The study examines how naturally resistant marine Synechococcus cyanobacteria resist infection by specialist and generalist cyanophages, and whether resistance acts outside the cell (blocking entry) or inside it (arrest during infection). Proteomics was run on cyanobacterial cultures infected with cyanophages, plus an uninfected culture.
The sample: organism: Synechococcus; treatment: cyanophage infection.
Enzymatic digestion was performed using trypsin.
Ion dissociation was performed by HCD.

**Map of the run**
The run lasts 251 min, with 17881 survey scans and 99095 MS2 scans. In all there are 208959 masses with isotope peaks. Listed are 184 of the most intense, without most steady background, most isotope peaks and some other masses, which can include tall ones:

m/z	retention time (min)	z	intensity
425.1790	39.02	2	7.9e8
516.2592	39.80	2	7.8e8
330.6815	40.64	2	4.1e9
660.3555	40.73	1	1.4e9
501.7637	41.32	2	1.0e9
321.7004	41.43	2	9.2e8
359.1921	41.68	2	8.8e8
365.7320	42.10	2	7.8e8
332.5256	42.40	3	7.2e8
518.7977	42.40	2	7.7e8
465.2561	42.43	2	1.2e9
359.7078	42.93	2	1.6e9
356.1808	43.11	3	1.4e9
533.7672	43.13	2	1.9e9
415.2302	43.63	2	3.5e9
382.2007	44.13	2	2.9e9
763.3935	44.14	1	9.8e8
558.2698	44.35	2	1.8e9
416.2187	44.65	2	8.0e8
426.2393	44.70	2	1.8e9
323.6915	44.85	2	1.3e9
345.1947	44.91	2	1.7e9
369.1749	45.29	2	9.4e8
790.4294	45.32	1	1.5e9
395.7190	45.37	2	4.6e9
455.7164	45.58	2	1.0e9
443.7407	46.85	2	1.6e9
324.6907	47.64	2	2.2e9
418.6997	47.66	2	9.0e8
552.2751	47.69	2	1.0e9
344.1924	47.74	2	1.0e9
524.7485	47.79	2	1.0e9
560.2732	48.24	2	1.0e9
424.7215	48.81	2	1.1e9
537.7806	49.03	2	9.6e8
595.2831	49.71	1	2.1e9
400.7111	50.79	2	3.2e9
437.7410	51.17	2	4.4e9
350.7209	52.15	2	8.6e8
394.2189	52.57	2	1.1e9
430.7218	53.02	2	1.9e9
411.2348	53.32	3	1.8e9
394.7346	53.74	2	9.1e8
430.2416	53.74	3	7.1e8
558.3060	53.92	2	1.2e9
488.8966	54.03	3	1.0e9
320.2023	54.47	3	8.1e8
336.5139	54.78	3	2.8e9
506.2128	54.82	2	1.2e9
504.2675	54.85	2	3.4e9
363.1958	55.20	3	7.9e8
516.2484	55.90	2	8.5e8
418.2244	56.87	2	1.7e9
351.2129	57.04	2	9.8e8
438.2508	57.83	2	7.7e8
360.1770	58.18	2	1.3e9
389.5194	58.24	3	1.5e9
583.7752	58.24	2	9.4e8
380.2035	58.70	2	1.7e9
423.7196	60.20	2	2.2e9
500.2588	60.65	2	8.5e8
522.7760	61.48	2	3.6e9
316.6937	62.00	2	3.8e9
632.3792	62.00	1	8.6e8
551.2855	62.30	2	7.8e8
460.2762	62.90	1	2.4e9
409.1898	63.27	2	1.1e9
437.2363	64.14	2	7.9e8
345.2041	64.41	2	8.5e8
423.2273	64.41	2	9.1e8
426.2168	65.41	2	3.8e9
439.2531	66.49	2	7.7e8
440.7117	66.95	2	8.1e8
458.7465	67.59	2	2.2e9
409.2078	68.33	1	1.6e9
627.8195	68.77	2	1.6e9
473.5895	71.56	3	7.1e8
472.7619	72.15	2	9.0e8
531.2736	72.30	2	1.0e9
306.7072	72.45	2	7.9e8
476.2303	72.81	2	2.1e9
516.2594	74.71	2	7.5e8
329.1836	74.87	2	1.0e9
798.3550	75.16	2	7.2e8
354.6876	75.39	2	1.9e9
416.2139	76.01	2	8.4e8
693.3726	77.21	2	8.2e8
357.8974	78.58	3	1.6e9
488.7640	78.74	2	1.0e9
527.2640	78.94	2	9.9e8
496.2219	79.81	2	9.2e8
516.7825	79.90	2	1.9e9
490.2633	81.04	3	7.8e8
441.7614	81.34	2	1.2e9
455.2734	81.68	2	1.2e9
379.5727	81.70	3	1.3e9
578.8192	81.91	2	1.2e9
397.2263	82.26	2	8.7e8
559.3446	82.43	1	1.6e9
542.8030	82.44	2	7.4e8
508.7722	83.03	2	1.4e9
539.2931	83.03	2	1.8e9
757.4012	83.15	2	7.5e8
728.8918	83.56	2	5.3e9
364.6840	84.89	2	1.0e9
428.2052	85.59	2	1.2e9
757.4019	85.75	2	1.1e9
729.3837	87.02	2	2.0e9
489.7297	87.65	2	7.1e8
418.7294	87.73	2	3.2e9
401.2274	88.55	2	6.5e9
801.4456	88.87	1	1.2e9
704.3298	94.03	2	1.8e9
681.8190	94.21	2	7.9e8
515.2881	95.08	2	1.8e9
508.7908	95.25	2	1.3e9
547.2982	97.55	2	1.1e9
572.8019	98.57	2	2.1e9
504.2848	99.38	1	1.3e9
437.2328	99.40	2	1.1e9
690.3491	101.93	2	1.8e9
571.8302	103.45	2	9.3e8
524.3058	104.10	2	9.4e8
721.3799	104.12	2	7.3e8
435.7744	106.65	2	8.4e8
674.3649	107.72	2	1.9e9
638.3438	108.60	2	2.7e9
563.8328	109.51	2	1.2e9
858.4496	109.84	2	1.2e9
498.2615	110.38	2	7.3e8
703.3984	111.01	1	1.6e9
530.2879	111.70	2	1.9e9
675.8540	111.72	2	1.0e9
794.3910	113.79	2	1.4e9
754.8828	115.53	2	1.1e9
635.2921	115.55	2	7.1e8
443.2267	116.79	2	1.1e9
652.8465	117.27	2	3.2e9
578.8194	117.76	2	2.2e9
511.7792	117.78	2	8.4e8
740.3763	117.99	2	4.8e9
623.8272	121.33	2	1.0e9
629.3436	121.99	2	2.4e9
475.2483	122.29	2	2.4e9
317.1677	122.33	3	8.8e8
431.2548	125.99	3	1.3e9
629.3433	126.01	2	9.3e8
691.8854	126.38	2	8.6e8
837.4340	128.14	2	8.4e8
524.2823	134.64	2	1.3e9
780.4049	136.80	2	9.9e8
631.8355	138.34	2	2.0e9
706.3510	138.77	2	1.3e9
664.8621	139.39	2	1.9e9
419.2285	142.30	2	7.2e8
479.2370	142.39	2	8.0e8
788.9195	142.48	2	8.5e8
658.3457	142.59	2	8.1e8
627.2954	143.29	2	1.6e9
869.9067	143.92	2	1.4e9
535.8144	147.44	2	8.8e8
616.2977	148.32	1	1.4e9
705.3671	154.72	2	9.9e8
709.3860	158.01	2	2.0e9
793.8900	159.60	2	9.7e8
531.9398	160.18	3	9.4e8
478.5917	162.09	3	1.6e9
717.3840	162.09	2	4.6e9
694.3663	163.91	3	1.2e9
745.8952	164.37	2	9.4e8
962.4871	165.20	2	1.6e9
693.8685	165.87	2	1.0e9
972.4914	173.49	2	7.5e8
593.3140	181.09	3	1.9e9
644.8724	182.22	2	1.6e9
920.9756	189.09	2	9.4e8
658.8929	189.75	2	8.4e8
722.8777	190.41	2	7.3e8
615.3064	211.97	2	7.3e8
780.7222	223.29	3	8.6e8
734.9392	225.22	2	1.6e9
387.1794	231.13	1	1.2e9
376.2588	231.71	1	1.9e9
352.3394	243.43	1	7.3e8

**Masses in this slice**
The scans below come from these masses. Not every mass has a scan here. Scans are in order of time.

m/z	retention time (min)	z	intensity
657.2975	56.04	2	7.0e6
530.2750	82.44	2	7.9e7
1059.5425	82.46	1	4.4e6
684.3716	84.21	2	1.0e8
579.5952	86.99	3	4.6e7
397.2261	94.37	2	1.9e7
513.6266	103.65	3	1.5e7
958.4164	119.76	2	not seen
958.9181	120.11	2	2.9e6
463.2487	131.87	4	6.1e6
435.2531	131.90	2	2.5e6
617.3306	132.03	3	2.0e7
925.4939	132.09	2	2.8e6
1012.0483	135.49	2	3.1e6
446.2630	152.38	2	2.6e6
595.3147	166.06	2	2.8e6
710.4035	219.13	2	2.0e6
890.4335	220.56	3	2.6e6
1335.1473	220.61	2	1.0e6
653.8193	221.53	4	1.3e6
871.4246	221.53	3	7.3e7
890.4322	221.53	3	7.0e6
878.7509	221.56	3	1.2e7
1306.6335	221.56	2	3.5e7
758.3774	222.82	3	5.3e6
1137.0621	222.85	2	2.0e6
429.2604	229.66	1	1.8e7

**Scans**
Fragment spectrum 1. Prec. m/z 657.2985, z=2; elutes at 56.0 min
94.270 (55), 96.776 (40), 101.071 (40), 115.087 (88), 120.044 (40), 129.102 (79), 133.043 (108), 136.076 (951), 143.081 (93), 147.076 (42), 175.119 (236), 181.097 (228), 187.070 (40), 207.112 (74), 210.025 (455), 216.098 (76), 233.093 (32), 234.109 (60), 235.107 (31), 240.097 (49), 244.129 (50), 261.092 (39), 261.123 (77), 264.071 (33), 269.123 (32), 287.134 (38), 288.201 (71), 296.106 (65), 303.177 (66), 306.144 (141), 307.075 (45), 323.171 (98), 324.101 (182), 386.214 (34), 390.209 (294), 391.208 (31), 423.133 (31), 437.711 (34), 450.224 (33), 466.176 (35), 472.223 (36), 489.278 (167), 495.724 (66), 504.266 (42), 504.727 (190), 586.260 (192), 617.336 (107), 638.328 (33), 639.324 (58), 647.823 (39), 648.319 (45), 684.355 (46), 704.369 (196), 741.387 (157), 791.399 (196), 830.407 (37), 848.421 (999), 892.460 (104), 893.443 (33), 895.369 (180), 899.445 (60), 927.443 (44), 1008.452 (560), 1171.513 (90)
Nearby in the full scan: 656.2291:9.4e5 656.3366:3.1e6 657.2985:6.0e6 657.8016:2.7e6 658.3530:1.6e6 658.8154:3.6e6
Annotated peaks: y1 +R at 175.119 | y2 +Q at 303.177 | y3 +S at 390.209 | y4 +V at 489.278 | y5 +Q at 617.336 | y6 +S at 704.369 | y7 +S at 791.399 | y8 +G at 848.421 | y9 +C(+57.02) at 1008.452 | y9^2+ at 504.727 | y10 +Y at 1171.513 | y10^2+ at 586.260 | b2 +AA at 143.081 | b3 +Y at 306.144 | b4 +C(+57.02) at 466.176 | y8-H2O at 830.407 | y9-H2O^2+ at 495.724 | a2 at 115.087 | int(AY-CO) at 207.112 | int(SQ) at 216.098 | int(AY) at 235.107 | int(YC(+57.02)-CO) at 296.106 | int(YC(+57.02)) at 324.101 | imm Q at 101.071 | imm C(cam) at 133.043 | imm Y at 136.076
Matches: {"AAYC(+57.02)GSSQVSQR": "99%"}

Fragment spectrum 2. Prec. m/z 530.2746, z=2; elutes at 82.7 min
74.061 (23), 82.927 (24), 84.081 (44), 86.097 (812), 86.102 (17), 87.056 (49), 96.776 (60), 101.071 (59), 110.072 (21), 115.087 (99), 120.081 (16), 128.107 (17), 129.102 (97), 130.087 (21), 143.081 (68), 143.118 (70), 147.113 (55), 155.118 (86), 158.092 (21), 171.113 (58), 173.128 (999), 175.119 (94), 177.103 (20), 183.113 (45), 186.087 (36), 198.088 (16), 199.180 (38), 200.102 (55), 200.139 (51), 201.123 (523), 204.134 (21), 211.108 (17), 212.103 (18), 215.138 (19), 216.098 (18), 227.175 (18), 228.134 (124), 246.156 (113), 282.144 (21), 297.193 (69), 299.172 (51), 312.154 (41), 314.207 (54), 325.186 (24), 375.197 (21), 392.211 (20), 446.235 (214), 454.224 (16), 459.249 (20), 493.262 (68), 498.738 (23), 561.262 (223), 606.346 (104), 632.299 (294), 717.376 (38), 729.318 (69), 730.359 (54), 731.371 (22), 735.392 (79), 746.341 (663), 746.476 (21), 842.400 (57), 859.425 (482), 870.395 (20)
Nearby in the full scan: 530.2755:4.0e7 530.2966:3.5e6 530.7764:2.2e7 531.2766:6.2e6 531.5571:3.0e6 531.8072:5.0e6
Annotated peaks: y1 +R at 175.119 | y2 +A at 246.156 | y3 +E at 375.197 | y4 +A at 446.235 | y5 +D at 561.262 | y6 +A at 632.299 | y7 +N at 746.341 | y8 +I at 859.425 | b2 +SI at 201.123 | b3 +I at 314.207 | y1-NH3 at 158.092 | y7-NH3 at 729.318 | y8-NH3 at 842.400 | b2-H2O at 183.113 | a2 at 173.128 | int(NA) at 186.087 | int(II-CO) at 199.180 | int(IN-CO) at 200.139 | int(II) at 227.175 | int(IN) at 228.134 | int(INA) at 299.172 | imm L/I at 86.097 | imm N at 87.056
Matches: {"SIINADAEAR": "99%"}

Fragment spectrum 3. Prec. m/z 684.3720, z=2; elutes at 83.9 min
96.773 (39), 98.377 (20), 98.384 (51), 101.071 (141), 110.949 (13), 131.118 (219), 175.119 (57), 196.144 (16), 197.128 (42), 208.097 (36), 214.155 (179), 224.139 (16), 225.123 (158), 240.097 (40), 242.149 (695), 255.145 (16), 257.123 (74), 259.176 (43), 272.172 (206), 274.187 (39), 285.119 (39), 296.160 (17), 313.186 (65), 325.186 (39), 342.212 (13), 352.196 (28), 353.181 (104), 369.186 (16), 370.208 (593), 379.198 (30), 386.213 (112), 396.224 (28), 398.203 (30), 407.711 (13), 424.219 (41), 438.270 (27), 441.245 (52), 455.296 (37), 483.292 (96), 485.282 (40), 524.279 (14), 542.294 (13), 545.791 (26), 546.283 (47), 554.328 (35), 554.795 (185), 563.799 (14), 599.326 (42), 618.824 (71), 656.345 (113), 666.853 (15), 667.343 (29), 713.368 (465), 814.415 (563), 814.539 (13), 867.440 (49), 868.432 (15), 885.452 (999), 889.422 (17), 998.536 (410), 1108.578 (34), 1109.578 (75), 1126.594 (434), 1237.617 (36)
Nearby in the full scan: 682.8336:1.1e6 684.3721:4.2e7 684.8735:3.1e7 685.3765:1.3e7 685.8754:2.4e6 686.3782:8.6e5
Annotated peaks: y1 +R at 175.119 | y2 +P at 272.172 | y3 +N at 386.213 | y4 +V at 485.282 | y5 +N at 599.326 | y6 +G at 656.345 | y7 +G at 713.368 | y8 +T at 814.415 | y8^2+ at 407.711 | y9 +A at 885.452 | y10 +I at 998.536 | y11 +Q at 1126.594 | y11^2+ at 563.799 | b2 +LQ at 242.149 | b3 +Q at 370.208 | b4 +I at 483.292 | b5 +A at 554.328 | y2-NH3 at 255.145 | y3-NH3 at 369.186 | y9-H2O at 867.440 | y9-NH3 at 868.432 | y11-H2O at 1108.578 | y11-NH3 at 1109.578 | y11-H2O^2+ at 554.795 | y12-NH3 at 1237.617 | y12-H2O^2+ at 618.824 | b2-H2O at 224.139 | b2-NH3 at 225.123 | b3-H2O at 352.196 | b3-NH3 at 353.181 | a2 at 214.155 | a3 at 342.212 | a4 at 455.296 | int(QQ) at 257.123 | int(QIA) at 313.186 | int(QQIA) at 441.245 | imm Q at 101.071
Matches: {"LQQIATGGNVNPR": "99%"}

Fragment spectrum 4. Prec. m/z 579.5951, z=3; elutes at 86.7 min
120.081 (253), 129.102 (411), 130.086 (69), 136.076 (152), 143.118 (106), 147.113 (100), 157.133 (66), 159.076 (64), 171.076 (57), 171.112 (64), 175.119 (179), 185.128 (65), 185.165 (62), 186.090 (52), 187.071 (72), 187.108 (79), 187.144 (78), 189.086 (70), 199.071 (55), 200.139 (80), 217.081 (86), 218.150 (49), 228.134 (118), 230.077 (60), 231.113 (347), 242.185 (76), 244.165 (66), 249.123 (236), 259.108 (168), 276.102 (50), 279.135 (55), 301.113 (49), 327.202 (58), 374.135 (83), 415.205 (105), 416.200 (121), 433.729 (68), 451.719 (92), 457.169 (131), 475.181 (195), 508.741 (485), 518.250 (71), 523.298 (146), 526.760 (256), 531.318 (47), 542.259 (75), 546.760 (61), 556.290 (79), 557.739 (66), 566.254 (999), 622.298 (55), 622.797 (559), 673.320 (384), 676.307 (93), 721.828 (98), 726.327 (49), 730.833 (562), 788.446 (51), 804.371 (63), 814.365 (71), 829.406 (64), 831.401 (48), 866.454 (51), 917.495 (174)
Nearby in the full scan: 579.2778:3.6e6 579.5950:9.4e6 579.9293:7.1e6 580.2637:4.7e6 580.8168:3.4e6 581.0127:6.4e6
Annotated peaks: y1 +R at 175.119 | y6 at 831.401 | y6^2+ at 416.200 | y7^2+ +A at 451.719 | y8^2+ +N at 508.741 | y9^2+ +D at 566.254 | y10^2+ +I at 622.797 | y11^2+ +T at 673.320 | y12^2+ +D at 730.833 | y13^2+ +F at 804.371 | y6-NH3 at 814.365 | y9-NH3^2+ at 557.739 | y12-H2O^2+ at 721.828 | b2-H2O at 259.108 | b3-H2O at 374.135 | b4-H2O at 475.181 | a2 at 249.123 | int(DT-CO) at 189.086 | int(DT-H2O) at 199.071 | int(DT) at 217.081 | int(DN) at 230.077 | int(DNA) at 301.113 | imm F at 120.081
Matches: {"EFDTIDNAP(+15.99)EERER": "70%"}

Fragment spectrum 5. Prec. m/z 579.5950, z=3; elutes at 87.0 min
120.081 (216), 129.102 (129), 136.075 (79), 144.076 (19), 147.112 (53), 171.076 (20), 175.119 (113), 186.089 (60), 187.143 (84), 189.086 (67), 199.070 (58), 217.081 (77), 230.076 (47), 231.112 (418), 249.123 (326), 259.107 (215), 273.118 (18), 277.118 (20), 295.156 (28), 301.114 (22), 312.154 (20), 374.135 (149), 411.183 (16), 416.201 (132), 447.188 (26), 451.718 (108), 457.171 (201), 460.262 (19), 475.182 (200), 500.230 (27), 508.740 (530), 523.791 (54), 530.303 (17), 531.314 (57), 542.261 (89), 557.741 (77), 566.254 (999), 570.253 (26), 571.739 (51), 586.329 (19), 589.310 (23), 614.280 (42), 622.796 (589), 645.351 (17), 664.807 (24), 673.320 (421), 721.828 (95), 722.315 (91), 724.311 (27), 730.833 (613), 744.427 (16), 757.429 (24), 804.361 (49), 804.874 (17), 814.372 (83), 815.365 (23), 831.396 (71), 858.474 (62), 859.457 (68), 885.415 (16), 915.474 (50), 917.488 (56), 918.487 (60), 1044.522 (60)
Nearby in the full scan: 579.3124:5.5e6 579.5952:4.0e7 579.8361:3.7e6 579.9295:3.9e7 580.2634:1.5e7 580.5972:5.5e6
Annotated peaks: y1 +R at 175.119 | y3 +RE at 460.262 | y4 +E at 589.310 | y4^2+ at 295.156 | y6 +P(+15.99)E at 831.396 | y6^2+ at 416.201 | y7^2+ +A at 451.718 | y8^2+ +N at 508.740 | y9^2+ +D at 566.254 | y10^2+ +I at 622.796 | y11^2+ +T at 673.320 | y12^2+ +D at 730.833 | y13^2+ +F at 804.361 | b2 +EF at 277.118 | y6-NH3 at 814.372 | y8-NH3^2+ at 500.230 | y9-NH3^2+ at 557.741 | y10-NH3^2+ at 614.280 | y11-NH3^2+ at 664.807 | y12-H2O^2+ at 721.828 | y12-NH3^2+ at 722.315 | b2-H2O at 259.107 | b3-H2O at 374.135 | b4-H2O at 475.182 | a2 at 249.123 | int(DT-CO) at 189.086 | int(DT-H2O) at 199.070 | int(DT) at 217.081 | int(DN) at 230.076 | int(DNA) at 301.114 | imm F at 120.081
Matches: {"EFDTIDNAP(+15.99)EERER": "75%"}

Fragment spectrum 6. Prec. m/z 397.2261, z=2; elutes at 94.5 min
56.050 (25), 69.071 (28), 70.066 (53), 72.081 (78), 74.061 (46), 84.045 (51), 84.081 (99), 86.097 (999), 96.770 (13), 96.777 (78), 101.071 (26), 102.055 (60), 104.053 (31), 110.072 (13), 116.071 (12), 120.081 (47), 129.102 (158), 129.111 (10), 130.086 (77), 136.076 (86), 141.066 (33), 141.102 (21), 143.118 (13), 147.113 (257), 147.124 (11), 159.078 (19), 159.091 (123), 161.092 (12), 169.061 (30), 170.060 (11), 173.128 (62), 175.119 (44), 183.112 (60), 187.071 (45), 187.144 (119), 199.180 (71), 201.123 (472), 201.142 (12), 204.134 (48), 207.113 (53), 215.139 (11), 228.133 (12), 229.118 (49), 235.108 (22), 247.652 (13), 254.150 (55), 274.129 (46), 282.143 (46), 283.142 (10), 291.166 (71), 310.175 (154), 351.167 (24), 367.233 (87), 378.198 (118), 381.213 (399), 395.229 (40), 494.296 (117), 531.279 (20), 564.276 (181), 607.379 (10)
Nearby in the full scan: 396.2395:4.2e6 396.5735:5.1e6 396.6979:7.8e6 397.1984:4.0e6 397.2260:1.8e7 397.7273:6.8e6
Annotated peaks: y1 +K at 147.113 | y2 +Y at 310.175 | y3 +A at 381.213 | y4 +I at 494.296 | y4^2+ at 247.652 | y5 +L at 607.379 | b2 +EG at 187.071 | y1-H2O at 129.102 | y1-NH3 at 130.086 | b2-H2O at 169.061 | b3-H2O at 282.143 | b4-H2O at 395.229 | a1 at 102.055 | a2 at 159.078 | int(AY-CO) at 207.113 | int(AY) at 235.108 | imm E-H2O at 84.045 | imm K-NH3 at 84.081 | imm L/I at 86.097 | imm Y at 136.076
Matches: {"EGLIAYK": "99%"}

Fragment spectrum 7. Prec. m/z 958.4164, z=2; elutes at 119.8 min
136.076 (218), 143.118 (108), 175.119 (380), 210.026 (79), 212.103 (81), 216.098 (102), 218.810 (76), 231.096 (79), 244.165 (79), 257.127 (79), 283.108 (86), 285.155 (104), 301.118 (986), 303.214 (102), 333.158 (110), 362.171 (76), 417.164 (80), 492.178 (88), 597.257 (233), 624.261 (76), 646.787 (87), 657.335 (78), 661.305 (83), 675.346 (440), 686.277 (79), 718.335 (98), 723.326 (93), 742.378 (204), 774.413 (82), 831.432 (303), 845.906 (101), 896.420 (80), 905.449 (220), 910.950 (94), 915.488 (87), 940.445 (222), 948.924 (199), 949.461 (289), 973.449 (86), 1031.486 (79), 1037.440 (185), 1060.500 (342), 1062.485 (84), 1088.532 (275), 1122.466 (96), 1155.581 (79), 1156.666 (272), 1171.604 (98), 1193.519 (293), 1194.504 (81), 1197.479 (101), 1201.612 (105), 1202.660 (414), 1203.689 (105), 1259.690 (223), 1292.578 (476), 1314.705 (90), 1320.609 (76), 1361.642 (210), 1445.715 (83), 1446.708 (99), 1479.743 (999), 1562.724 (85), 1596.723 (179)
Annotated peaks: y4 at 362.171 | y6 +FD at 624.261 | y7 +V at 723.326 | b10 at 1122.466 | b11 +A at 1193.519 | b11^2+ at 597.257 | b12 +V at 1292.578 | b12^2+ at 646.787 | y3-H2O at 257.127
Matches: {"HHSISEGDC(+57.02)VAVFDSQGA": "60%"}

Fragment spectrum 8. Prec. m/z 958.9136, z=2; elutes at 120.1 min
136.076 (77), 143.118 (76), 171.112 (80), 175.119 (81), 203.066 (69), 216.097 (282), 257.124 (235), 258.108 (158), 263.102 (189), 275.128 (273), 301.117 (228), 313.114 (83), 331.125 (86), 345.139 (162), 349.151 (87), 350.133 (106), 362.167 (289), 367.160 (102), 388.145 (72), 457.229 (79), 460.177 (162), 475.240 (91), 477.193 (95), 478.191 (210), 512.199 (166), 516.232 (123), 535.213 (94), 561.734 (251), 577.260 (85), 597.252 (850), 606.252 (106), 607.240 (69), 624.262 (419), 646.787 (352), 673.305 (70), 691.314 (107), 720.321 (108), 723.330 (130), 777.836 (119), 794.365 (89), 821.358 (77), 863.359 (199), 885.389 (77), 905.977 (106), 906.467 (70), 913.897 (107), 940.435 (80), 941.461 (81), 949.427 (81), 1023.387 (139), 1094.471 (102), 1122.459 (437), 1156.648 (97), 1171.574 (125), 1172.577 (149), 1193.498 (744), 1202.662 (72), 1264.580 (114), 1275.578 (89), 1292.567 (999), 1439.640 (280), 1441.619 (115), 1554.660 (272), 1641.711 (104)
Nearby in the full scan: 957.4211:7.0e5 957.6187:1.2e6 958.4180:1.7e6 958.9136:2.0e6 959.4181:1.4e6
Annotated peaks: y4 at 362.167 | y5 +D at 477.193 | y6 +F at 624.262 | y7 +V at 723.330 | y8 +A at 794.365 | b2 +HH at 275.128 | b4 +SI at 475.240 | b6 +SE at 691.314 | b8 +GD at 863.359 | b9 +C(+57.02) at 1023.387 | b9^2+ at 512.199 | b10 +V at 1122.459 | b10^2+ at 561.734 | b11 +A at 1193.498 | b11^2+ at 597.252 | b12 +V at 1292.567 | b12^2+ at 646.787 | b13 +F at 1439.640 | b13^2+ at 720.321 | b14 +D at 1554.660 | b14^2+ at 777.836 | b15 +S at 1641.711 | b15^2+ at 821.358 | b16^2+ +Q at 885.389 | b17^2+ +G at 913.897 | y3-H2O at 257.124 | y3-NH3 at 258.108 | y4-NH3 at 345.139 | y6-H2O at 606.252 | y6-NH3 at 607.240 | b4-H2O at 457.229 | b6-H2O at 673.305 | a10 at 1094.471 | a12 at 1264.580 | int(VA-CO) at 143.118 | int(VA) at 171.112 | int(DS) at 203.066 | int(SQ) at 216.097 | int(FD) at 263.102 | int(DSQ-H2O) at 313.114 | int(DSQ) at 331.125 | int(FDS) at 350.133 | int(DSQG) at 388.145 | int(FDSQ) at 478.191
Matches: {"HHSISEGDC(+57.02)VAVFDSQGA picked at isotope +1": "95%"}

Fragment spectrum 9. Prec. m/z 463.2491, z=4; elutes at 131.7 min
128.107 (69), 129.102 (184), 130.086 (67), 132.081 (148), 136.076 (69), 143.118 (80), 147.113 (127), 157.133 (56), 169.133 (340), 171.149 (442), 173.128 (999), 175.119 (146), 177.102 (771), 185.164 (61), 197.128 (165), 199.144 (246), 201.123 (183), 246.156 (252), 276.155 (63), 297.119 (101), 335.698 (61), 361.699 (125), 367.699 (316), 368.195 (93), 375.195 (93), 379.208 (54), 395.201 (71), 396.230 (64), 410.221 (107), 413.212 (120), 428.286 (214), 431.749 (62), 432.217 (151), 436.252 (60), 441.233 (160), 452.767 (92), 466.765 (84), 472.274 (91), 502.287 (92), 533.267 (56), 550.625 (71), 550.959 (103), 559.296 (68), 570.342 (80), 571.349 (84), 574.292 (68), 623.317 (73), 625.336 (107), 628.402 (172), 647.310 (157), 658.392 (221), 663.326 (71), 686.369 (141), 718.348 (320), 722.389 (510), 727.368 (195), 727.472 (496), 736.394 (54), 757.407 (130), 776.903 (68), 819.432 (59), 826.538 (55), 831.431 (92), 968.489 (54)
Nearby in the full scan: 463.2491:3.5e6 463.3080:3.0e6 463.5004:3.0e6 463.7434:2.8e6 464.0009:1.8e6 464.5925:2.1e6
Annotated peaks: y1 +R at 175.119 | y2 +A at 246.156 | y3 +E at 375.195 | y4 +G at 432.217 | y5 +T at 533.267 | y6 +N at 647.310 | y7 +A at 718.348 | y8 +L at 831.431 | y9 +H at 968.489 | y12^2+ +DIE at 663.326 | y13^2+ +K at 727.368 | y14^2+ +V at 776.903 | y15^3+ +P at 550.625 | b2 +SI at 201.123 | b16^3+ at 559.296 | a2 at 173.128 | y15^3+ iso1 at 550.959
Matches: {"SIPVKDIEHLANTGEAR": "99%"}

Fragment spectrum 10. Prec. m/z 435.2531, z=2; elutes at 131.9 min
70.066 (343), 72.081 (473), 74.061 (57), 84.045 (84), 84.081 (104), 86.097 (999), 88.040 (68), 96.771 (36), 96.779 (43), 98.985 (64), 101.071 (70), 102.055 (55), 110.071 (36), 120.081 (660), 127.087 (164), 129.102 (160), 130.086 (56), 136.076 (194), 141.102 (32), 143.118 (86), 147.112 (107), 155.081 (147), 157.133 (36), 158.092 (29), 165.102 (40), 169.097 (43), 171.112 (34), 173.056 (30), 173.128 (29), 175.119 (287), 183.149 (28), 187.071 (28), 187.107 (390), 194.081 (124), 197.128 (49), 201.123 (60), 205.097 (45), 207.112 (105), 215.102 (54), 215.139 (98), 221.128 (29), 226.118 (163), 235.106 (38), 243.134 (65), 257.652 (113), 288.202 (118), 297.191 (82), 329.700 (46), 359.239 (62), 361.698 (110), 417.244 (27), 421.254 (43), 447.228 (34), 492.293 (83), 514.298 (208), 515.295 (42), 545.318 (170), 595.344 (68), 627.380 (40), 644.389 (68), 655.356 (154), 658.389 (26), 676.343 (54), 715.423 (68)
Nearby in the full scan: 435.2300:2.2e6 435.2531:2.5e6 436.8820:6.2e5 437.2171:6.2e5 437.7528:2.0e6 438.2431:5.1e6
Annotated peaks: y1 +R at 175.119 | y2 +L at 288.202 | y3 +A at 359.239 | y4 +W at 545.318 | y5 +V at 644.389 | y6 +A at 715.423 | b2 +GP at 155.081 | b3 +A at 226.118 | y1-NH3 at 158.092 | a2 at 127.087 | int(PA-CO) at 141.102 | int(AV-CO) at 143.118 | int(PA) at 169.097 | int(AV) at 171.112 | imm P at 70.066 | imm V at 72.081 | imm L/I at 86.097
Matches: {"GPAVWALR": "99%"}

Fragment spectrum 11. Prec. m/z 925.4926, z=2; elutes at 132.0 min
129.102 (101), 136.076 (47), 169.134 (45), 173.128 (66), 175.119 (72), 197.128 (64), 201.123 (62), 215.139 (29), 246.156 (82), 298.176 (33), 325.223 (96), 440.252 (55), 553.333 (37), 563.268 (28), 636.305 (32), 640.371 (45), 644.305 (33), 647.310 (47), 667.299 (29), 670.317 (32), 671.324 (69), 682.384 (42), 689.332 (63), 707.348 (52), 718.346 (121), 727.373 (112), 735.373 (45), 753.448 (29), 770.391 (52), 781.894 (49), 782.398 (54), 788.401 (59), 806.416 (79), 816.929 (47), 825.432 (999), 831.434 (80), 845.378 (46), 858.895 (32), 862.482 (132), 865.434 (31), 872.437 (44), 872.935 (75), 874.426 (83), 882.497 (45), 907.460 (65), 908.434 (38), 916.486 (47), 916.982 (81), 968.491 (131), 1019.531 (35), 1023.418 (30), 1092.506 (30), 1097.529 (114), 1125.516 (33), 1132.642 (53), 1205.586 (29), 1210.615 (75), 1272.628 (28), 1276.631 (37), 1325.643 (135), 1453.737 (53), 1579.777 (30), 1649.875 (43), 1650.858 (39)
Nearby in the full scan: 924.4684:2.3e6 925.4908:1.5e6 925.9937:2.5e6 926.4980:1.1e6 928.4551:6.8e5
The same neutral mass as scan 9, at another charge and at about the same time. Recurring here: scan 9's b2, y1, y2, y6, y7, y8, y9 and y13^2+.
Annotated peaks: y1 +R at 175.119 | y2 +A at 246.156 | y6 at 647.310 | y7 +A at 718.346 | y8 +L at 831.434 | y9 +H at 968.491 | y10 +E at 1097.529 | y11 +I at 1210.615 | y12 +D at 1325.643 | y13 +K at 1453.737 | y13^2+ at 727.373 | y15^2+ +PV at 825.432 | b2 +SI at 201.123 | b3 +P at 298.176 | b6 +VKD at 640.371 | b7 +I at 753.448 | b8 +E at 882.497 | b10 +HL at 1132.642 | a2 at 173.128 | precursor-H2O^2+ at 916.486 | precursor-NH3^2+ at 916.982 | int(PV-CO) at 169.134 | int(PV) at 197.128 | int(PVK) at 325.223 | int(PVKD) at 440.252 | int(PVKDI) at 553.333
Matches: {"SIPVKDIEHLANTGEAR": "99%"}

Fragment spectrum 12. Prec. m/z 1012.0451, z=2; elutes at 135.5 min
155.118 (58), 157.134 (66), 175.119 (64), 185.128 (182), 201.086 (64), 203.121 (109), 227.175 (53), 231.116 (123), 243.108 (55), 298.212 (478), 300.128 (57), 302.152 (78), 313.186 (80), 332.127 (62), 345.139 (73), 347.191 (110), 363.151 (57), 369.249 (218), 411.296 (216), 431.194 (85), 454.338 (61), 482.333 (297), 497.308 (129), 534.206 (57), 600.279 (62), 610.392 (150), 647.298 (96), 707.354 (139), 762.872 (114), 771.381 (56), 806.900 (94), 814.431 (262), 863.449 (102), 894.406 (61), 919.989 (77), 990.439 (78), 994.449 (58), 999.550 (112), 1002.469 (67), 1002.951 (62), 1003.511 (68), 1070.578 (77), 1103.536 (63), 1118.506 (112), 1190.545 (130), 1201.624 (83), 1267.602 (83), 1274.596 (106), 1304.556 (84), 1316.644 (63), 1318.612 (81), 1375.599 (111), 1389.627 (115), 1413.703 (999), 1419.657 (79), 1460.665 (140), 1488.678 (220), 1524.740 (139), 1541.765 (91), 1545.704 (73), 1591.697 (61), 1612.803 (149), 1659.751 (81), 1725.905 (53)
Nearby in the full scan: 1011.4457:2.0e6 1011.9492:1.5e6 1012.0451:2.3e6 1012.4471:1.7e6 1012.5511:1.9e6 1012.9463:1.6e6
Annotated peaks: y3 +AEK at 347.191 | y7 at 814.431 | y9 +GK at 999.550 | y10 +A at 1070.578 | y11 +M at 1201.624 | y12 +D at 1316.644 | y13 +P at 1413.703 | y13^2+ at 707.354 | y14 +Q at 1541.765 | y14^2+ at 771.381 | y15 +A at 1612.803 | y15^2+ at 806.900 | y16 +L at 1725.905 | y16^2+ at 863.449 | y17^2+ +I at 919.989 | b2 +AI at 185.128 | b3 +I at 298.212 | b4 +L at 411.296 | b5 +A at 482.333 | b6 +Q at 610.392 | y14-NH3 at 1524.740 | y14-NH3^2+ at 762.872 | a2 at 157.134 | a5 at 454.338 | int(AE) at 201.086 | int(II) at 227.175 | int(LAQ) at 313.186 | int(PDMAGK) at 600.279
Matches: {"AIILAQPDMAGKPAE(+57.02)IAEK": "65%"}

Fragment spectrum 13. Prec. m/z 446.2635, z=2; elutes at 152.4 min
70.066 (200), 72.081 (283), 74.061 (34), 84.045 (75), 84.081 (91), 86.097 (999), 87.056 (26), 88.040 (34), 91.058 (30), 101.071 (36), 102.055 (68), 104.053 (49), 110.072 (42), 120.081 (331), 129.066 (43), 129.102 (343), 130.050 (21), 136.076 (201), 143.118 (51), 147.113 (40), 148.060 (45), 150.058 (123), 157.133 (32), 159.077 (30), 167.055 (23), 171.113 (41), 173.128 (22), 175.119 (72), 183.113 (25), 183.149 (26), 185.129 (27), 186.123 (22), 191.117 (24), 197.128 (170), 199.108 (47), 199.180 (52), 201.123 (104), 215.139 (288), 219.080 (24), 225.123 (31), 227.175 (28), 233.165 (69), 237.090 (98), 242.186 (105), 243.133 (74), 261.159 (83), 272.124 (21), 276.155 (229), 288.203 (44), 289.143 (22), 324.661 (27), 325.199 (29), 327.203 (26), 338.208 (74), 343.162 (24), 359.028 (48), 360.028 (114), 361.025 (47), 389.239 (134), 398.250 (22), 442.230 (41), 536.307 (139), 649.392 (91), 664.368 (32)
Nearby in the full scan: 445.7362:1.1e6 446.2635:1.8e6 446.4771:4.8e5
Annotated peaks: y1 +E at 148.060 | y2 +K at 276.155 | y3 +L at 389.239 | y4 +F at 536.307 | y5 +L at 649.392 | y5^2+ at 325.199 | b2 +EI at 243.133 | y1-H2O at 130.050 | b2-H2O at 225.123 | b3-H2O at 338.208 | a1 at 102.055 | a2 at 215.139 | int(IL-CO) at 199.180 | int(IL) at 227.175 | int(LF-CO) at 233.165 | int(LK) at 242.186 | int(LF) at 261.159 | imm E-H2O at 84.045 | imm K-NH3 at 84.081 | imm L/I at 86.097 | imm F at 120.081
Matches: {"EILFLKE": "98%"}

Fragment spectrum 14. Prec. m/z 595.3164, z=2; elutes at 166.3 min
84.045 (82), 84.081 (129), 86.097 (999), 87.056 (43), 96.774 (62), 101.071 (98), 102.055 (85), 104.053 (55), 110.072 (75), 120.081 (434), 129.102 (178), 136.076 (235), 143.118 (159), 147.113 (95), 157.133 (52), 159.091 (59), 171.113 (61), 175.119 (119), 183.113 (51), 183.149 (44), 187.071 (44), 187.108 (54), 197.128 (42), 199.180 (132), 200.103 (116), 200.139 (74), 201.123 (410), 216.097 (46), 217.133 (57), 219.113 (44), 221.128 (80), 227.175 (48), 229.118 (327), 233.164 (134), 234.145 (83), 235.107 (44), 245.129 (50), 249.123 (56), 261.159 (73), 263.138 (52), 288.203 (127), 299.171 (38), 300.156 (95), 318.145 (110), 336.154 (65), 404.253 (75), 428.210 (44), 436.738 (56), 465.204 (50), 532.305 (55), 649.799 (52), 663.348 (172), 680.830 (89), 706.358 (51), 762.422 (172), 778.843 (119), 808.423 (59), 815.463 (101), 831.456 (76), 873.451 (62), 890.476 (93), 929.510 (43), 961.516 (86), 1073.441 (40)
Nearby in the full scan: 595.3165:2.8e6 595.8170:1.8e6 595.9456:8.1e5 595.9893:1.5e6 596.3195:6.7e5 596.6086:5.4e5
Annotated peaks: y1 +K at 147.113 | y2 +S at 234.145 | y4 +GI at 404.253 | y5 +Q at 532.305 | y6 +M at 663.348 | y7 +V at 762.422 | y8 +Q at 890.476 | y9 +A at 961.516 | b2 +DL at 229.118 | b3 +A at 300.156 | b4 +Q at 428.210 | y1-H2O at 129.102 | y8-NH3 at 873.451 | y8-H2O^2+ at 436.738 | a2 at 201.123 | int(GI-CO) at 143.118 | int(GI) at 171.113 | int(AQ) at 200.103 | int(AQV) at 299.171 | imm Q-NH3 at 84.045 | imm K-NH3 at 84.081 | imm L/I at 86.097 | imm Q at 101.071 | imm M at 104.053
Matches: {"DLAQVMQGISK": "99%"}

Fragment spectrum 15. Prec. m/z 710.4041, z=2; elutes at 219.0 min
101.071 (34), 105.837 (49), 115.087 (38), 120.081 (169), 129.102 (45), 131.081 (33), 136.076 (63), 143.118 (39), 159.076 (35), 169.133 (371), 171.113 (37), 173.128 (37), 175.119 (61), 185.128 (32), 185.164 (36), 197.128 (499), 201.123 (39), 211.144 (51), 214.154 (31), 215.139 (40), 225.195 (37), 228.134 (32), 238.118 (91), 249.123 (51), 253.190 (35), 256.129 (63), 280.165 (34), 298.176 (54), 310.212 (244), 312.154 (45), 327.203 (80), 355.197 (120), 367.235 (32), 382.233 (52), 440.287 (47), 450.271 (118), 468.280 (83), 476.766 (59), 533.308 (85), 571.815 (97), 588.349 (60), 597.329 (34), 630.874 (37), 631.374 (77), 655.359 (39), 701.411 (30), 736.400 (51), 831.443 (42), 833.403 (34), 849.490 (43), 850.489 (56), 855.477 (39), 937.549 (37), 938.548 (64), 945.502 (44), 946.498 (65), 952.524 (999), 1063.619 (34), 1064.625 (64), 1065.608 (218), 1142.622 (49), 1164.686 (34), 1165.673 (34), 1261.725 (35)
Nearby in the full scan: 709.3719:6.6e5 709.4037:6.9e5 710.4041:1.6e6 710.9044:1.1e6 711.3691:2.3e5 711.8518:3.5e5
Annotated peaks: y1 +R at 175.119 | y5 at 655.359 | y7 +SI at 855.477 | y8 +P at 952.524 | y8^2+ at 476.766 | y9 +L at 1065.608 | y9^2+ at 533.308 | y10 +V at 1164.686 | y11 +P at 1261.725 | y11^2+ at 631.374 | b2 +GT at 159.076 | b3 +P at 256.129 | b4 +V at 355.197 | b5 +L at 468.280 | b3-H2O at 238.118 | b5-H2O at 450.271 | a2 at 131.081 | a3 at 228.134 | a4 at 327.203 | a5 at 440.287 | int(GL-CO) at 143.118 | int(PV-CO) at 169.133 | int(GL) at 171.113 | int(SI-CO) at 173.128 | int(PV) at 197.128 | int(SI) at 201.123 | int(LP) at 211.144 | int(TPV-H2O) at 280.165 | int(TPV) at 298.176 | int(PVL) at 310.212 | imm F at 120.081 | imm Y at 136.076
Matches: {"GTPVLPSIYGLFR": "99%"}

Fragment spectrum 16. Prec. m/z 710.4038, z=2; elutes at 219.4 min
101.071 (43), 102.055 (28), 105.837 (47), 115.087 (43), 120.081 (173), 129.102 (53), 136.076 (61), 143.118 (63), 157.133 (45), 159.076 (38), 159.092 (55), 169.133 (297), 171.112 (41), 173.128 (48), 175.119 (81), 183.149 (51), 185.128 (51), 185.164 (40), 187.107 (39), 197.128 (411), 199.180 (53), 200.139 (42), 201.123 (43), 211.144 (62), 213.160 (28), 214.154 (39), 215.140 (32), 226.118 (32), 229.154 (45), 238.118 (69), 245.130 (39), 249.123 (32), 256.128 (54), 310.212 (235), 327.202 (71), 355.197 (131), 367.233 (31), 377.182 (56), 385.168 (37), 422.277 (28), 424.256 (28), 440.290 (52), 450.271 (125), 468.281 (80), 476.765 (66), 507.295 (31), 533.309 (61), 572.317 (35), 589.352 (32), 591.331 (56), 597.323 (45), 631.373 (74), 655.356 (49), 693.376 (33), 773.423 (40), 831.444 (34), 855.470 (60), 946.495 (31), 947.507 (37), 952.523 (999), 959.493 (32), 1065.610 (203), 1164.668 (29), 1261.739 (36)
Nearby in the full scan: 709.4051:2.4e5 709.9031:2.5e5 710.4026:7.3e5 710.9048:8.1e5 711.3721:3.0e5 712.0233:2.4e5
Same precursor as scan 15 and at about the same time. Shared peaks include that scan's y7, y8, y8^2+, y9, y9^2+, y10, y11 and y11^2+.
Annotated peaks: y1 +R at 175.119 | y5 at 655.356 | y7 +SI at 855.470 | y8 +P at 952.523 | y8^2+ at 476.765 | y9 +L at 1065.610 | y9^2+ at 533.309 | y10 +V at 1164.668 | y11 +P at 1261.739 | y11^2+ at 631.373 | b2 +GT at 159.076 | b3 +P at 256.128 | b4 +V at 355.197 | b5 +L at 468.281 | b3-H2O at 238.118 | b5-H2O at 450.271 | a4 at 327.202 | a5 at 440.290 | int(GL-CO) at 143.118 | int(PV-CO) at 169.133 | int(GL) at 171.112 | int(SI-CO) at 173.128 | int(LP-CO) at 183.149 | int(VL-CO) at 185.164 | int(PV) at 197.128 | int(SI) at 201.123 | int(LP) at 211.144 | int(VL) at 213.160 | int(PVL) at 310.212 | imm F at 120.081 | imm Y at 136.076
Matches: {"GTPVLPSIYGLFR": "99%"}

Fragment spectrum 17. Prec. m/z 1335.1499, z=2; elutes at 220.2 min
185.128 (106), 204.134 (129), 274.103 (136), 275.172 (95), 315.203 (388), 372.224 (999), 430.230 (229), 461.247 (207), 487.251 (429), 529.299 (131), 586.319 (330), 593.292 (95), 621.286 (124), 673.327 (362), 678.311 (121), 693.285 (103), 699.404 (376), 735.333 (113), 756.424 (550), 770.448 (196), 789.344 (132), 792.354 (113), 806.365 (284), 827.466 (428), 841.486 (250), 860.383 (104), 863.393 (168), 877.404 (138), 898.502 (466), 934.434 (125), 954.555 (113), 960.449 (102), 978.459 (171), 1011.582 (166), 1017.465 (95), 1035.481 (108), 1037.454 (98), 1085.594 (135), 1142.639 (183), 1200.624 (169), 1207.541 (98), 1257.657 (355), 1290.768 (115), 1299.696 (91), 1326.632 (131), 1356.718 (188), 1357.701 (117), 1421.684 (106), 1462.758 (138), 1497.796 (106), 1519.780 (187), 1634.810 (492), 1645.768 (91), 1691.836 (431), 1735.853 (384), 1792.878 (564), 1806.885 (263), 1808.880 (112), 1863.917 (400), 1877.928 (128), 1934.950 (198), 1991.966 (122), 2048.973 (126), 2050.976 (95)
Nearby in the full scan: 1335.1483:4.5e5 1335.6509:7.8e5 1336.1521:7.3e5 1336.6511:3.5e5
Annotated peaks: none
Matches: unassigned

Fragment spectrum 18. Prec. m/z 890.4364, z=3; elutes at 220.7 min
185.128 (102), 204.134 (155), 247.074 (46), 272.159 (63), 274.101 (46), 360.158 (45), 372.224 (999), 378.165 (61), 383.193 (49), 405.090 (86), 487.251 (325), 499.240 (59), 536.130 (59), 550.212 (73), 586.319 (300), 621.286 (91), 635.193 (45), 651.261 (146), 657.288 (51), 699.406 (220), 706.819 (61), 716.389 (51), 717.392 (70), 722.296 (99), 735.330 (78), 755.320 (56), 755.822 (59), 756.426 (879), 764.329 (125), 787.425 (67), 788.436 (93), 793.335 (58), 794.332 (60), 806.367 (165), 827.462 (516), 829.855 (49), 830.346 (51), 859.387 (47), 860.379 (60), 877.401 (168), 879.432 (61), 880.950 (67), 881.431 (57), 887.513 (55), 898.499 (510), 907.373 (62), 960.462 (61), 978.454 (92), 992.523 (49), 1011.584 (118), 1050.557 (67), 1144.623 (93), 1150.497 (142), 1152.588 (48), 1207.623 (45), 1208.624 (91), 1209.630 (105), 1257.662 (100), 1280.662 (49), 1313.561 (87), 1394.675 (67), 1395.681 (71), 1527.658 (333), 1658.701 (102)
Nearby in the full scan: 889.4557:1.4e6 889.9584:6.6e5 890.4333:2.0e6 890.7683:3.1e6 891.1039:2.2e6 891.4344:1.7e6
Annotated peaks: none
Matches: not identified

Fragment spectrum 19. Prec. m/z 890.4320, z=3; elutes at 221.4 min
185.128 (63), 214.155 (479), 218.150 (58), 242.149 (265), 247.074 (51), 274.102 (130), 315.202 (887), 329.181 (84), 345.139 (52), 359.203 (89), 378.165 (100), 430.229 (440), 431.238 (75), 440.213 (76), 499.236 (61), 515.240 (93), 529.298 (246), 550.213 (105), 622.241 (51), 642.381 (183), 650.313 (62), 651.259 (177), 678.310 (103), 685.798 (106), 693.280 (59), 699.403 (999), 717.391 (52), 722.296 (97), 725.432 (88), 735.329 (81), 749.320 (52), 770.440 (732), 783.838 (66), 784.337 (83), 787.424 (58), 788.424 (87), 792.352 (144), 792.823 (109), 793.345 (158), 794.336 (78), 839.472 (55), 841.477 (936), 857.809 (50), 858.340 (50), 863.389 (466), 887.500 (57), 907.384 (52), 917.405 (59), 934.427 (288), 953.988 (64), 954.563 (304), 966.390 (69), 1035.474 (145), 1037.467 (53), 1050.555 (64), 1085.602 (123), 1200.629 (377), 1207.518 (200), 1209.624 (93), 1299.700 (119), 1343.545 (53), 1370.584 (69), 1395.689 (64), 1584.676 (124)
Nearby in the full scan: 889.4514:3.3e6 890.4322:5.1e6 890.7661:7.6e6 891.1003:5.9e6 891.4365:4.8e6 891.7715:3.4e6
Annotated peaks: y2 +AK at 218.150 | y3 +P at 315.202 | y4 +D at 430.229 | y5 +V at 529.298 | y6 +I at 642.381 | y7 +G at 699.403 | y8 +A at 770.440 | y9 +A at 841.477 | y10 +L at 954.563 | y11 +M at 1085.602 | y12 +D at 1200.629 | y13 +V at 1299.700 | b2 +(+57.02)-AI at 242.149 | b3 +S at 329.181 | b6 +EGY at 678.310 | b7 +N at 792.352 | b8 +A at 863.389 | b9 +A at 934.427 | b10 +T at 1035.474 | b12 +GD at 1207.518 | b13 +Y at 1370.584 | b15 +VD at 1584.676 | b4-H2O at 440.213 | b9-NH3 at 917.405 | a2 at 214.155 | a6 at 650.313 | int(LA) at 185.128 | int(DM) at 247.074 | int(SEG) at 274.102 | int(ATGD) at 345.139 | int(DYV) at 378.165
Matches: {"(+57.02)-AISEGYNAATGDYVDMLAAGIVDPAK": "70%"}

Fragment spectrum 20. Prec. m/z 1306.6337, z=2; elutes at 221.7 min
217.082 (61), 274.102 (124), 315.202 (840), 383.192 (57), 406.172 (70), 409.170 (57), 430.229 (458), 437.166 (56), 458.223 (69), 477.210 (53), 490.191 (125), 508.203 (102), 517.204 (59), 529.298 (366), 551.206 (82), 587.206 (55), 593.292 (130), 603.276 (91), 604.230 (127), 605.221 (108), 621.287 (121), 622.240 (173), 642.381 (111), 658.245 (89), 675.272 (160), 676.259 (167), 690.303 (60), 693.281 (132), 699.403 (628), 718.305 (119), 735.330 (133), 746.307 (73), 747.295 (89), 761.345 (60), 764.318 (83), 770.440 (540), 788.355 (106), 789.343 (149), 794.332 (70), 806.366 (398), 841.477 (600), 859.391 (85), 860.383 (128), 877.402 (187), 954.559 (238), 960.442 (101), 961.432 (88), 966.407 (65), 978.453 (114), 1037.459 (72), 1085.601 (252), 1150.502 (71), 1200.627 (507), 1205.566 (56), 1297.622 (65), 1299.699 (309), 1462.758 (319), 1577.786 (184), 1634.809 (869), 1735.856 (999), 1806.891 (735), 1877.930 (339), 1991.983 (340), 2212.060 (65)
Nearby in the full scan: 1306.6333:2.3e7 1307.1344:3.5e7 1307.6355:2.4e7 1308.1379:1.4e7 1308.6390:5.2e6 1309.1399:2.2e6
Annotated peaks: y3 +PAK at 315.202 | y4 +D at 430.229 | y5 +V at 529.298 | y6 +I at 642.381 | y7 +G at 699.403 | y8 +A at 770.440 | y9 +A at 841.477 | y10 +L at 954.559 | y11 +M at 1085.601 | y12 +D at 1200.627 | y13 +V at 1299.699 | y14 +Y at 1462.758 | y15 +D at 1577.786 | y16 +G at 1634.809 | y17 +T at 1735.856 | y18 +A at 1806.891 | y19 +A at 1877.930 | y20 +N at 1991.983 | y22 +GY at 2212.060 | b5 at 458.223 | b6 +Y at 621.287 | b7 +N at 735.330 | b8 +A at 806.366 | b9 +A at 877.402 | b10 +T at 978.453 | b12 +GD at 1150.502 | y24-H2O^2+ at 1205.566 | b4-H2O at 383.192 | b6-H2O at 603.276 | b7-NH3 at 718.305 | b8-H2O at 788.355 | b8-NH3 at 789.343 | b9-H2O at 859.391 | b9-NH3 at 860.383 | b10-H2O at 960.442 | b10-NH3 at 961.432 | a6 at 593.292 | precursor-H2O^2+ at 1297.622 | int(SE) at 217.082 | int(SEG) at 274.102 | int(GYNA) at 406.172 | int(SEGY) at 437.166
Matches: {"AISEGYNAATGDYVDMLAAGIVDPAK": "99%"}

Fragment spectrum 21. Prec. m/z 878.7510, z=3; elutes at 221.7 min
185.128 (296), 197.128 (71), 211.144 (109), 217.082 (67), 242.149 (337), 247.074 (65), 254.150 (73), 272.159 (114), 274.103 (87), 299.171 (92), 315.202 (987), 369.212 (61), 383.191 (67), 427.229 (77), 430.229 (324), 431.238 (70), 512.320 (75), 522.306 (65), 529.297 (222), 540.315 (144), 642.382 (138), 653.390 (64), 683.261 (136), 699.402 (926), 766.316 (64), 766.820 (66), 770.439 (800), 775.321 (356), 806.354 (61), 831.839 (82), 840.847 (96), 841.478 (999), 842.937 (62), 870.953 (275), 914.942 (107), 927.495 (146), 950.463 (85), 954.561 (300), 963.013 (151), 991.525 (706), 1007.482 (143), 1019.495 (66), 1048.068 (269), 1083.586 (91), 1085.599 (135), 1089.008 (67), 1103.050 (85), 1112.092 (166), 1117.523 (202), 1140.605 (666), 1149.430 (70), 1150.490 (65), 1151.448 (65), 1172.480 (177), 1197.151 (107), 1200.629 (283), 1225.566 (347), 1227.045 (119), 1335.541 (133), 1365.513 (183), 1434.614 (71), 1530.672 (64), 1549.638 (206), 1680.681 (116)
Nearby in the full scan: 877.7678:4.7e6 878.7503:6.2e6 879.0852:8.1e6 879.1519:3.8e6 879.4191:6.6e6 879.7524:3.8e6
Compared with scan 20, this peptide measures about 21.98 Da heavier. Shared peaks include that scan's y5, y6, y7, y8, y9, y10, y11 and y12. Shifted by that mass: that scan's b12 to 1172.480.
Annotated peaks: y3 +PAK at 315.202 | y4 +D at 430.229 | y5 +V at 529.297 | y6 +I at 642.382 | y7 +G at 699.402 | y8 +A at 770.439 | y9 +A at 841.478 | y10 +L at 954.561 | y11 +M at 1085.599 | y12 +D at 1200.629 | y18^2+ at 914.942 | y19^2+ +A at 950.463 | y20^2+ +N at 1007.482 | y21^2+ +Y at 1089.008 | y22^2+ +G at 1117.523 | y24^2+ +SE at 1225.566 | b2 +AI at 185.128 | b3 +S at 272.159 | b12 at 1172.480 | b13 +Y at 1335.541 | b14 +V at 1434.614 | b15 +D at 1549.638 | b16 +M at 1680.681 | b3-H2O at 254.150 | b4-H2O at 383.191 | int(SE) at 217.082 | int(AGI) at 242.149 | int(DM) at 247.074 | int(SEG) at 274.103
Matches: {"AISEGYNAATGDYVDMLAAGIVDPAK + a sodium ion in place of a proton (+21.982 Da) (site open)": "90%"}

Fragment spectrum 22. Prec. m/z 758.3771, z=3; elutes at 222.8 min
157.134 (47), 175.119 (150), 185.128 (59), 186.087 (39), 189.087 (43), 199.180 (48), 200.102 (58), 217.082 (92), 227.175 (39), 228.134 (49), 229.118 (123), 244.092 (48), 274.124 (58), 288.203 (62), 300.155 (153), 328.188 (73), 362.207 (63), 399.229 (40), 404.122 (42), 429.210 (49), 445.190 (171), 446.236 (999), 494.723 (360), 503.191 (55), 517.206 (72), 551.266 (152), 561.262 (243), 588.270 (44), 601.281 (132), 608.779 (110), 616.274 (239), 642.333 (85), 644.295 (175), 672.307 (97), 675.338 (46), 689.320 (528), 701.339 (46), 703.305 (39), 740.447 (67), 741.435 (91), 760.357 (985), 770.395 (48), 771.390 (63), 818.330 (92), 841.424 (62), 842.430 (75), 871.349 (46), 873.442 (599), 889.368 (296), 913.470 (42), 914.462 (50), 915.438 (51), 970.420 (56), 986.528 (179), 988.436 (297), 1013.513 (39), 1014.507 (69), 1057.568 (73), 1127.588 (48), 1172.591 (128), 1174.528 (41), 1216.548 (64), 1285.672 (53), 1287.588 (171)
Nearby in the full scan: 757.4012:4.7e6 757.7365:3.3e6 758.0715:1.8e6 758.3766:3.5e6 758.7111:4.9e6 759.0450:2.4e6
Annotated peaks: y1 +R at 175.119 | y4 +PSS at 446.236 | y5 +D at 561.262 | y6 +Q at 689.320 | y7 +A at 760.357 | y8 +L at 873.442 | y9 +L at 986.528 | y10 +A at 1057.568 | y11 +D at 1172.591 | y12 +L at 1285.672 | b2 +IC(+57.02) at 274.124 | b4 +DQ at 517.206 | b5 +V at 616.274 | b6 +S at 703.305 | b7 +D at 818.330 | b8 +A at 889.368 | b9 +V at 988.436 | b11 +LD at 1216.548 | b12 +A at 1287.588 | y4-NH3 at 429.210 | b9-H2O at 970.420 | int(AL-CO) at 157.134 | int(AL) at 185.128 | int(LL-CO) at 199.180 | int(AQ) at 200.102 | int(LL) at 227.175 | int(QV) at 228.134 | int(LD) at 229.118 | int(DQ) at 244.092 | int(LDA) at 300.155 | int(VLD) at 328.188 | int(C(+57.02)DQ) at 404.122 | int(C(+57.02)DQV) at 503.191
Matches: {"IC(+57.02)DQVSDAVLDALLAQDPSSR": "99%"}

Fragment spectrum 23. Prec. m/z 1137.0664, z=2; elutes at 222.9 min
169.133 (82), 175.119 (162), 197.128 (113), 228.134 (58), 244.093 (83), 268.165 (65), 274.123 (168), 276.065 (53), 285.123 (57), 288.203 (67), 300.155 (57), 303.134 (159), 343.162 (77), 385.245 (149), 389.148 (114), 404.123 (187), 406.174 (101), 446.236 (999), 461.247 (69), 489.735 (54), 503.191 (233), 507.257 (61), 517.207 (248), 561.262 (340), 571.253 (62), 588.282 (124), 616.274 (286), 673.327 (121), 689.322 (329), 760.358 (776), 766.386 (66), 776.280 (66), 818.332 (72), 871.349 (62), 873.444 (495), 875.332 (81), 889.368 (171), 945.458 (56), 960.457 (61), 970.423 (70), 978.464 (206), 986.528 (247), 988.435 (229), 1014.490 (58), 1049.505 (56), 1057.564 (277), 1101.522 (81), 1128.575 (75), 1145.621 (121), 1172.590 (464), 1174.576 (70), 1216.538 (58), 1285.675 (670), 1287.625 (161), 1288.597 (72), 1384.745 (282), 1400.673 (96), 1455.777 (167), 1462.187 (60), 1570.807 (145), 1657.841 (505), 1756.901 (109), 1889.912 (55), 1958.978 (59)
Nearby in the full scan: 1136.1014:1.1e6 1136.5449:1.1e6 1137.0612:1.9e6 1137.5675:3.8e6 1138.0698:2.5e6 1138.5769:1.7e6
Same neutral mass as scan 22, in a different charge state and at about the same time. Recurring here: scan 22's y5, y6, y7, y8, y9, y10, y11 and y12.
Annotated peaks: y1 +R at 175.119 | y4 +PSS at 446.236 | y5 +D at 561.262 | y6 +Q at 689.322 | y7 +A at 760.358 | y8 +L at 873.444 | y9 +L at 986.528 | y10 +A at 1057.564 | y11 +D at 1172.590 | y12 +L at 1285.675 | y13 +V at 1384.745 | y14 +A at 1455.777 | y15 +D at 1570.807 | y16 +S at 1657.841 | y17 +V at 1756.901 | b2 +IC(+57.02) at 274.123 | b3 +D at 389.148 | b4 +Q at 517.207 | b5 +V at 616.274 | b7 +SD at 818.332 | b8 +A at 889.368 | b9 +V at 988.435 | b10 +L at 1101.522 | b11 +D at 1216.538 | b13 +AL at 1400.673 | b9-H2O at 970.423 | a5 at 588.282 | int(QV) at 228.134 | int(DQ) at 244.093 | int(C(+57.02)D) at 276.065 | int(LDA) at 300.155 | int(DQV) at 343.162 | int(C(+57.02)DQ) at 404.123 | int(C(+57.02)DQV) at 503.191
Matches: {"IC(+57.02)DQVSDAVLDALLAQDPSSR": "90%"}

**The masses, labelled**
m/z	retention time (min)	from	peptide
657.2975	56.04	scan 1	AAYC(+57.02)GSSQVSQR
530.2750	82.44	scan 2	SIINADAEAR
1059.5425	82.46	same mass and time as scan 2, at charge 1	SIINADAEAR
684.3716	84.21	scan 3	LQQIATGGNVNPR
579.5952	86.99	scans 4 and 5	EFDTIDNAP(+15.99)EERER (uncertain)
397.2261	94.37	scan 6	EGLIAYK
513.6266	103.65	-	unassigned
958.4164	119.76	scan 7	HHSISEGDC(+57.02)VAVFDSQGA (uncertain)
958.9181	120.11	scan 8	HHSISEGDC(+57.02)VAVFDSQGA picked at isotope +1
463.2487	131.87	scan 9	SIPVKDIEHLANTGEAR
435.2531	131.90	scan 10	GPAVWALR
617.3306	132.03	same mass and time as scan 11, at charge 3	SIPVKDIEHLANTGEAR
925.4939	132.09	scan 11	SIPVKDIEHLANTGEAR
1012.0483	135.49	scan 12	AIILAQPDMAGKPAE(+57.02)IAEK (uncertain)
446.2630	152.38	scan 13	EILFLKE
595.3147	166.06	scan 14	DLAQVMQGISK
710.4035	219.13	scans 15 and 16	GTPVLPSIYGLFR
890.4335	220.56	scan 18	unassigned
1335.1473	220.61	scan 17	unassigned
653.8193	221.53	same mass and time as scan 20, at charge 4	AISEGYNAATGDYVDMLAAGIVDPAK
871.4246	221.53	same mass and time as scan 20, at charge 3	AISEGYNAATGDYVDMLAAGIVDPAK
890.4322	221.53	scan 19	(+57.02)-AISEGYNAATGDYVDMLAAGIVDPAK (uncertain)
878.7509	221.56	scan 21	AISEGYNAATGDYVDMLAAGIVDPAK + a sodium ion in place of a proton (+21.982 Da) (site open)
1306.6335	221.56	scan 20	AISEGYNAATGDYVDMLAAGIVDPAK
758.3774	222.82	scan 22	IC(+57.02)DQVSDAVLDALLAQDPSSR
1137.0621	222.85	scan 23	IC(+57.02)DQVSDAVLDALLAQDPSSR
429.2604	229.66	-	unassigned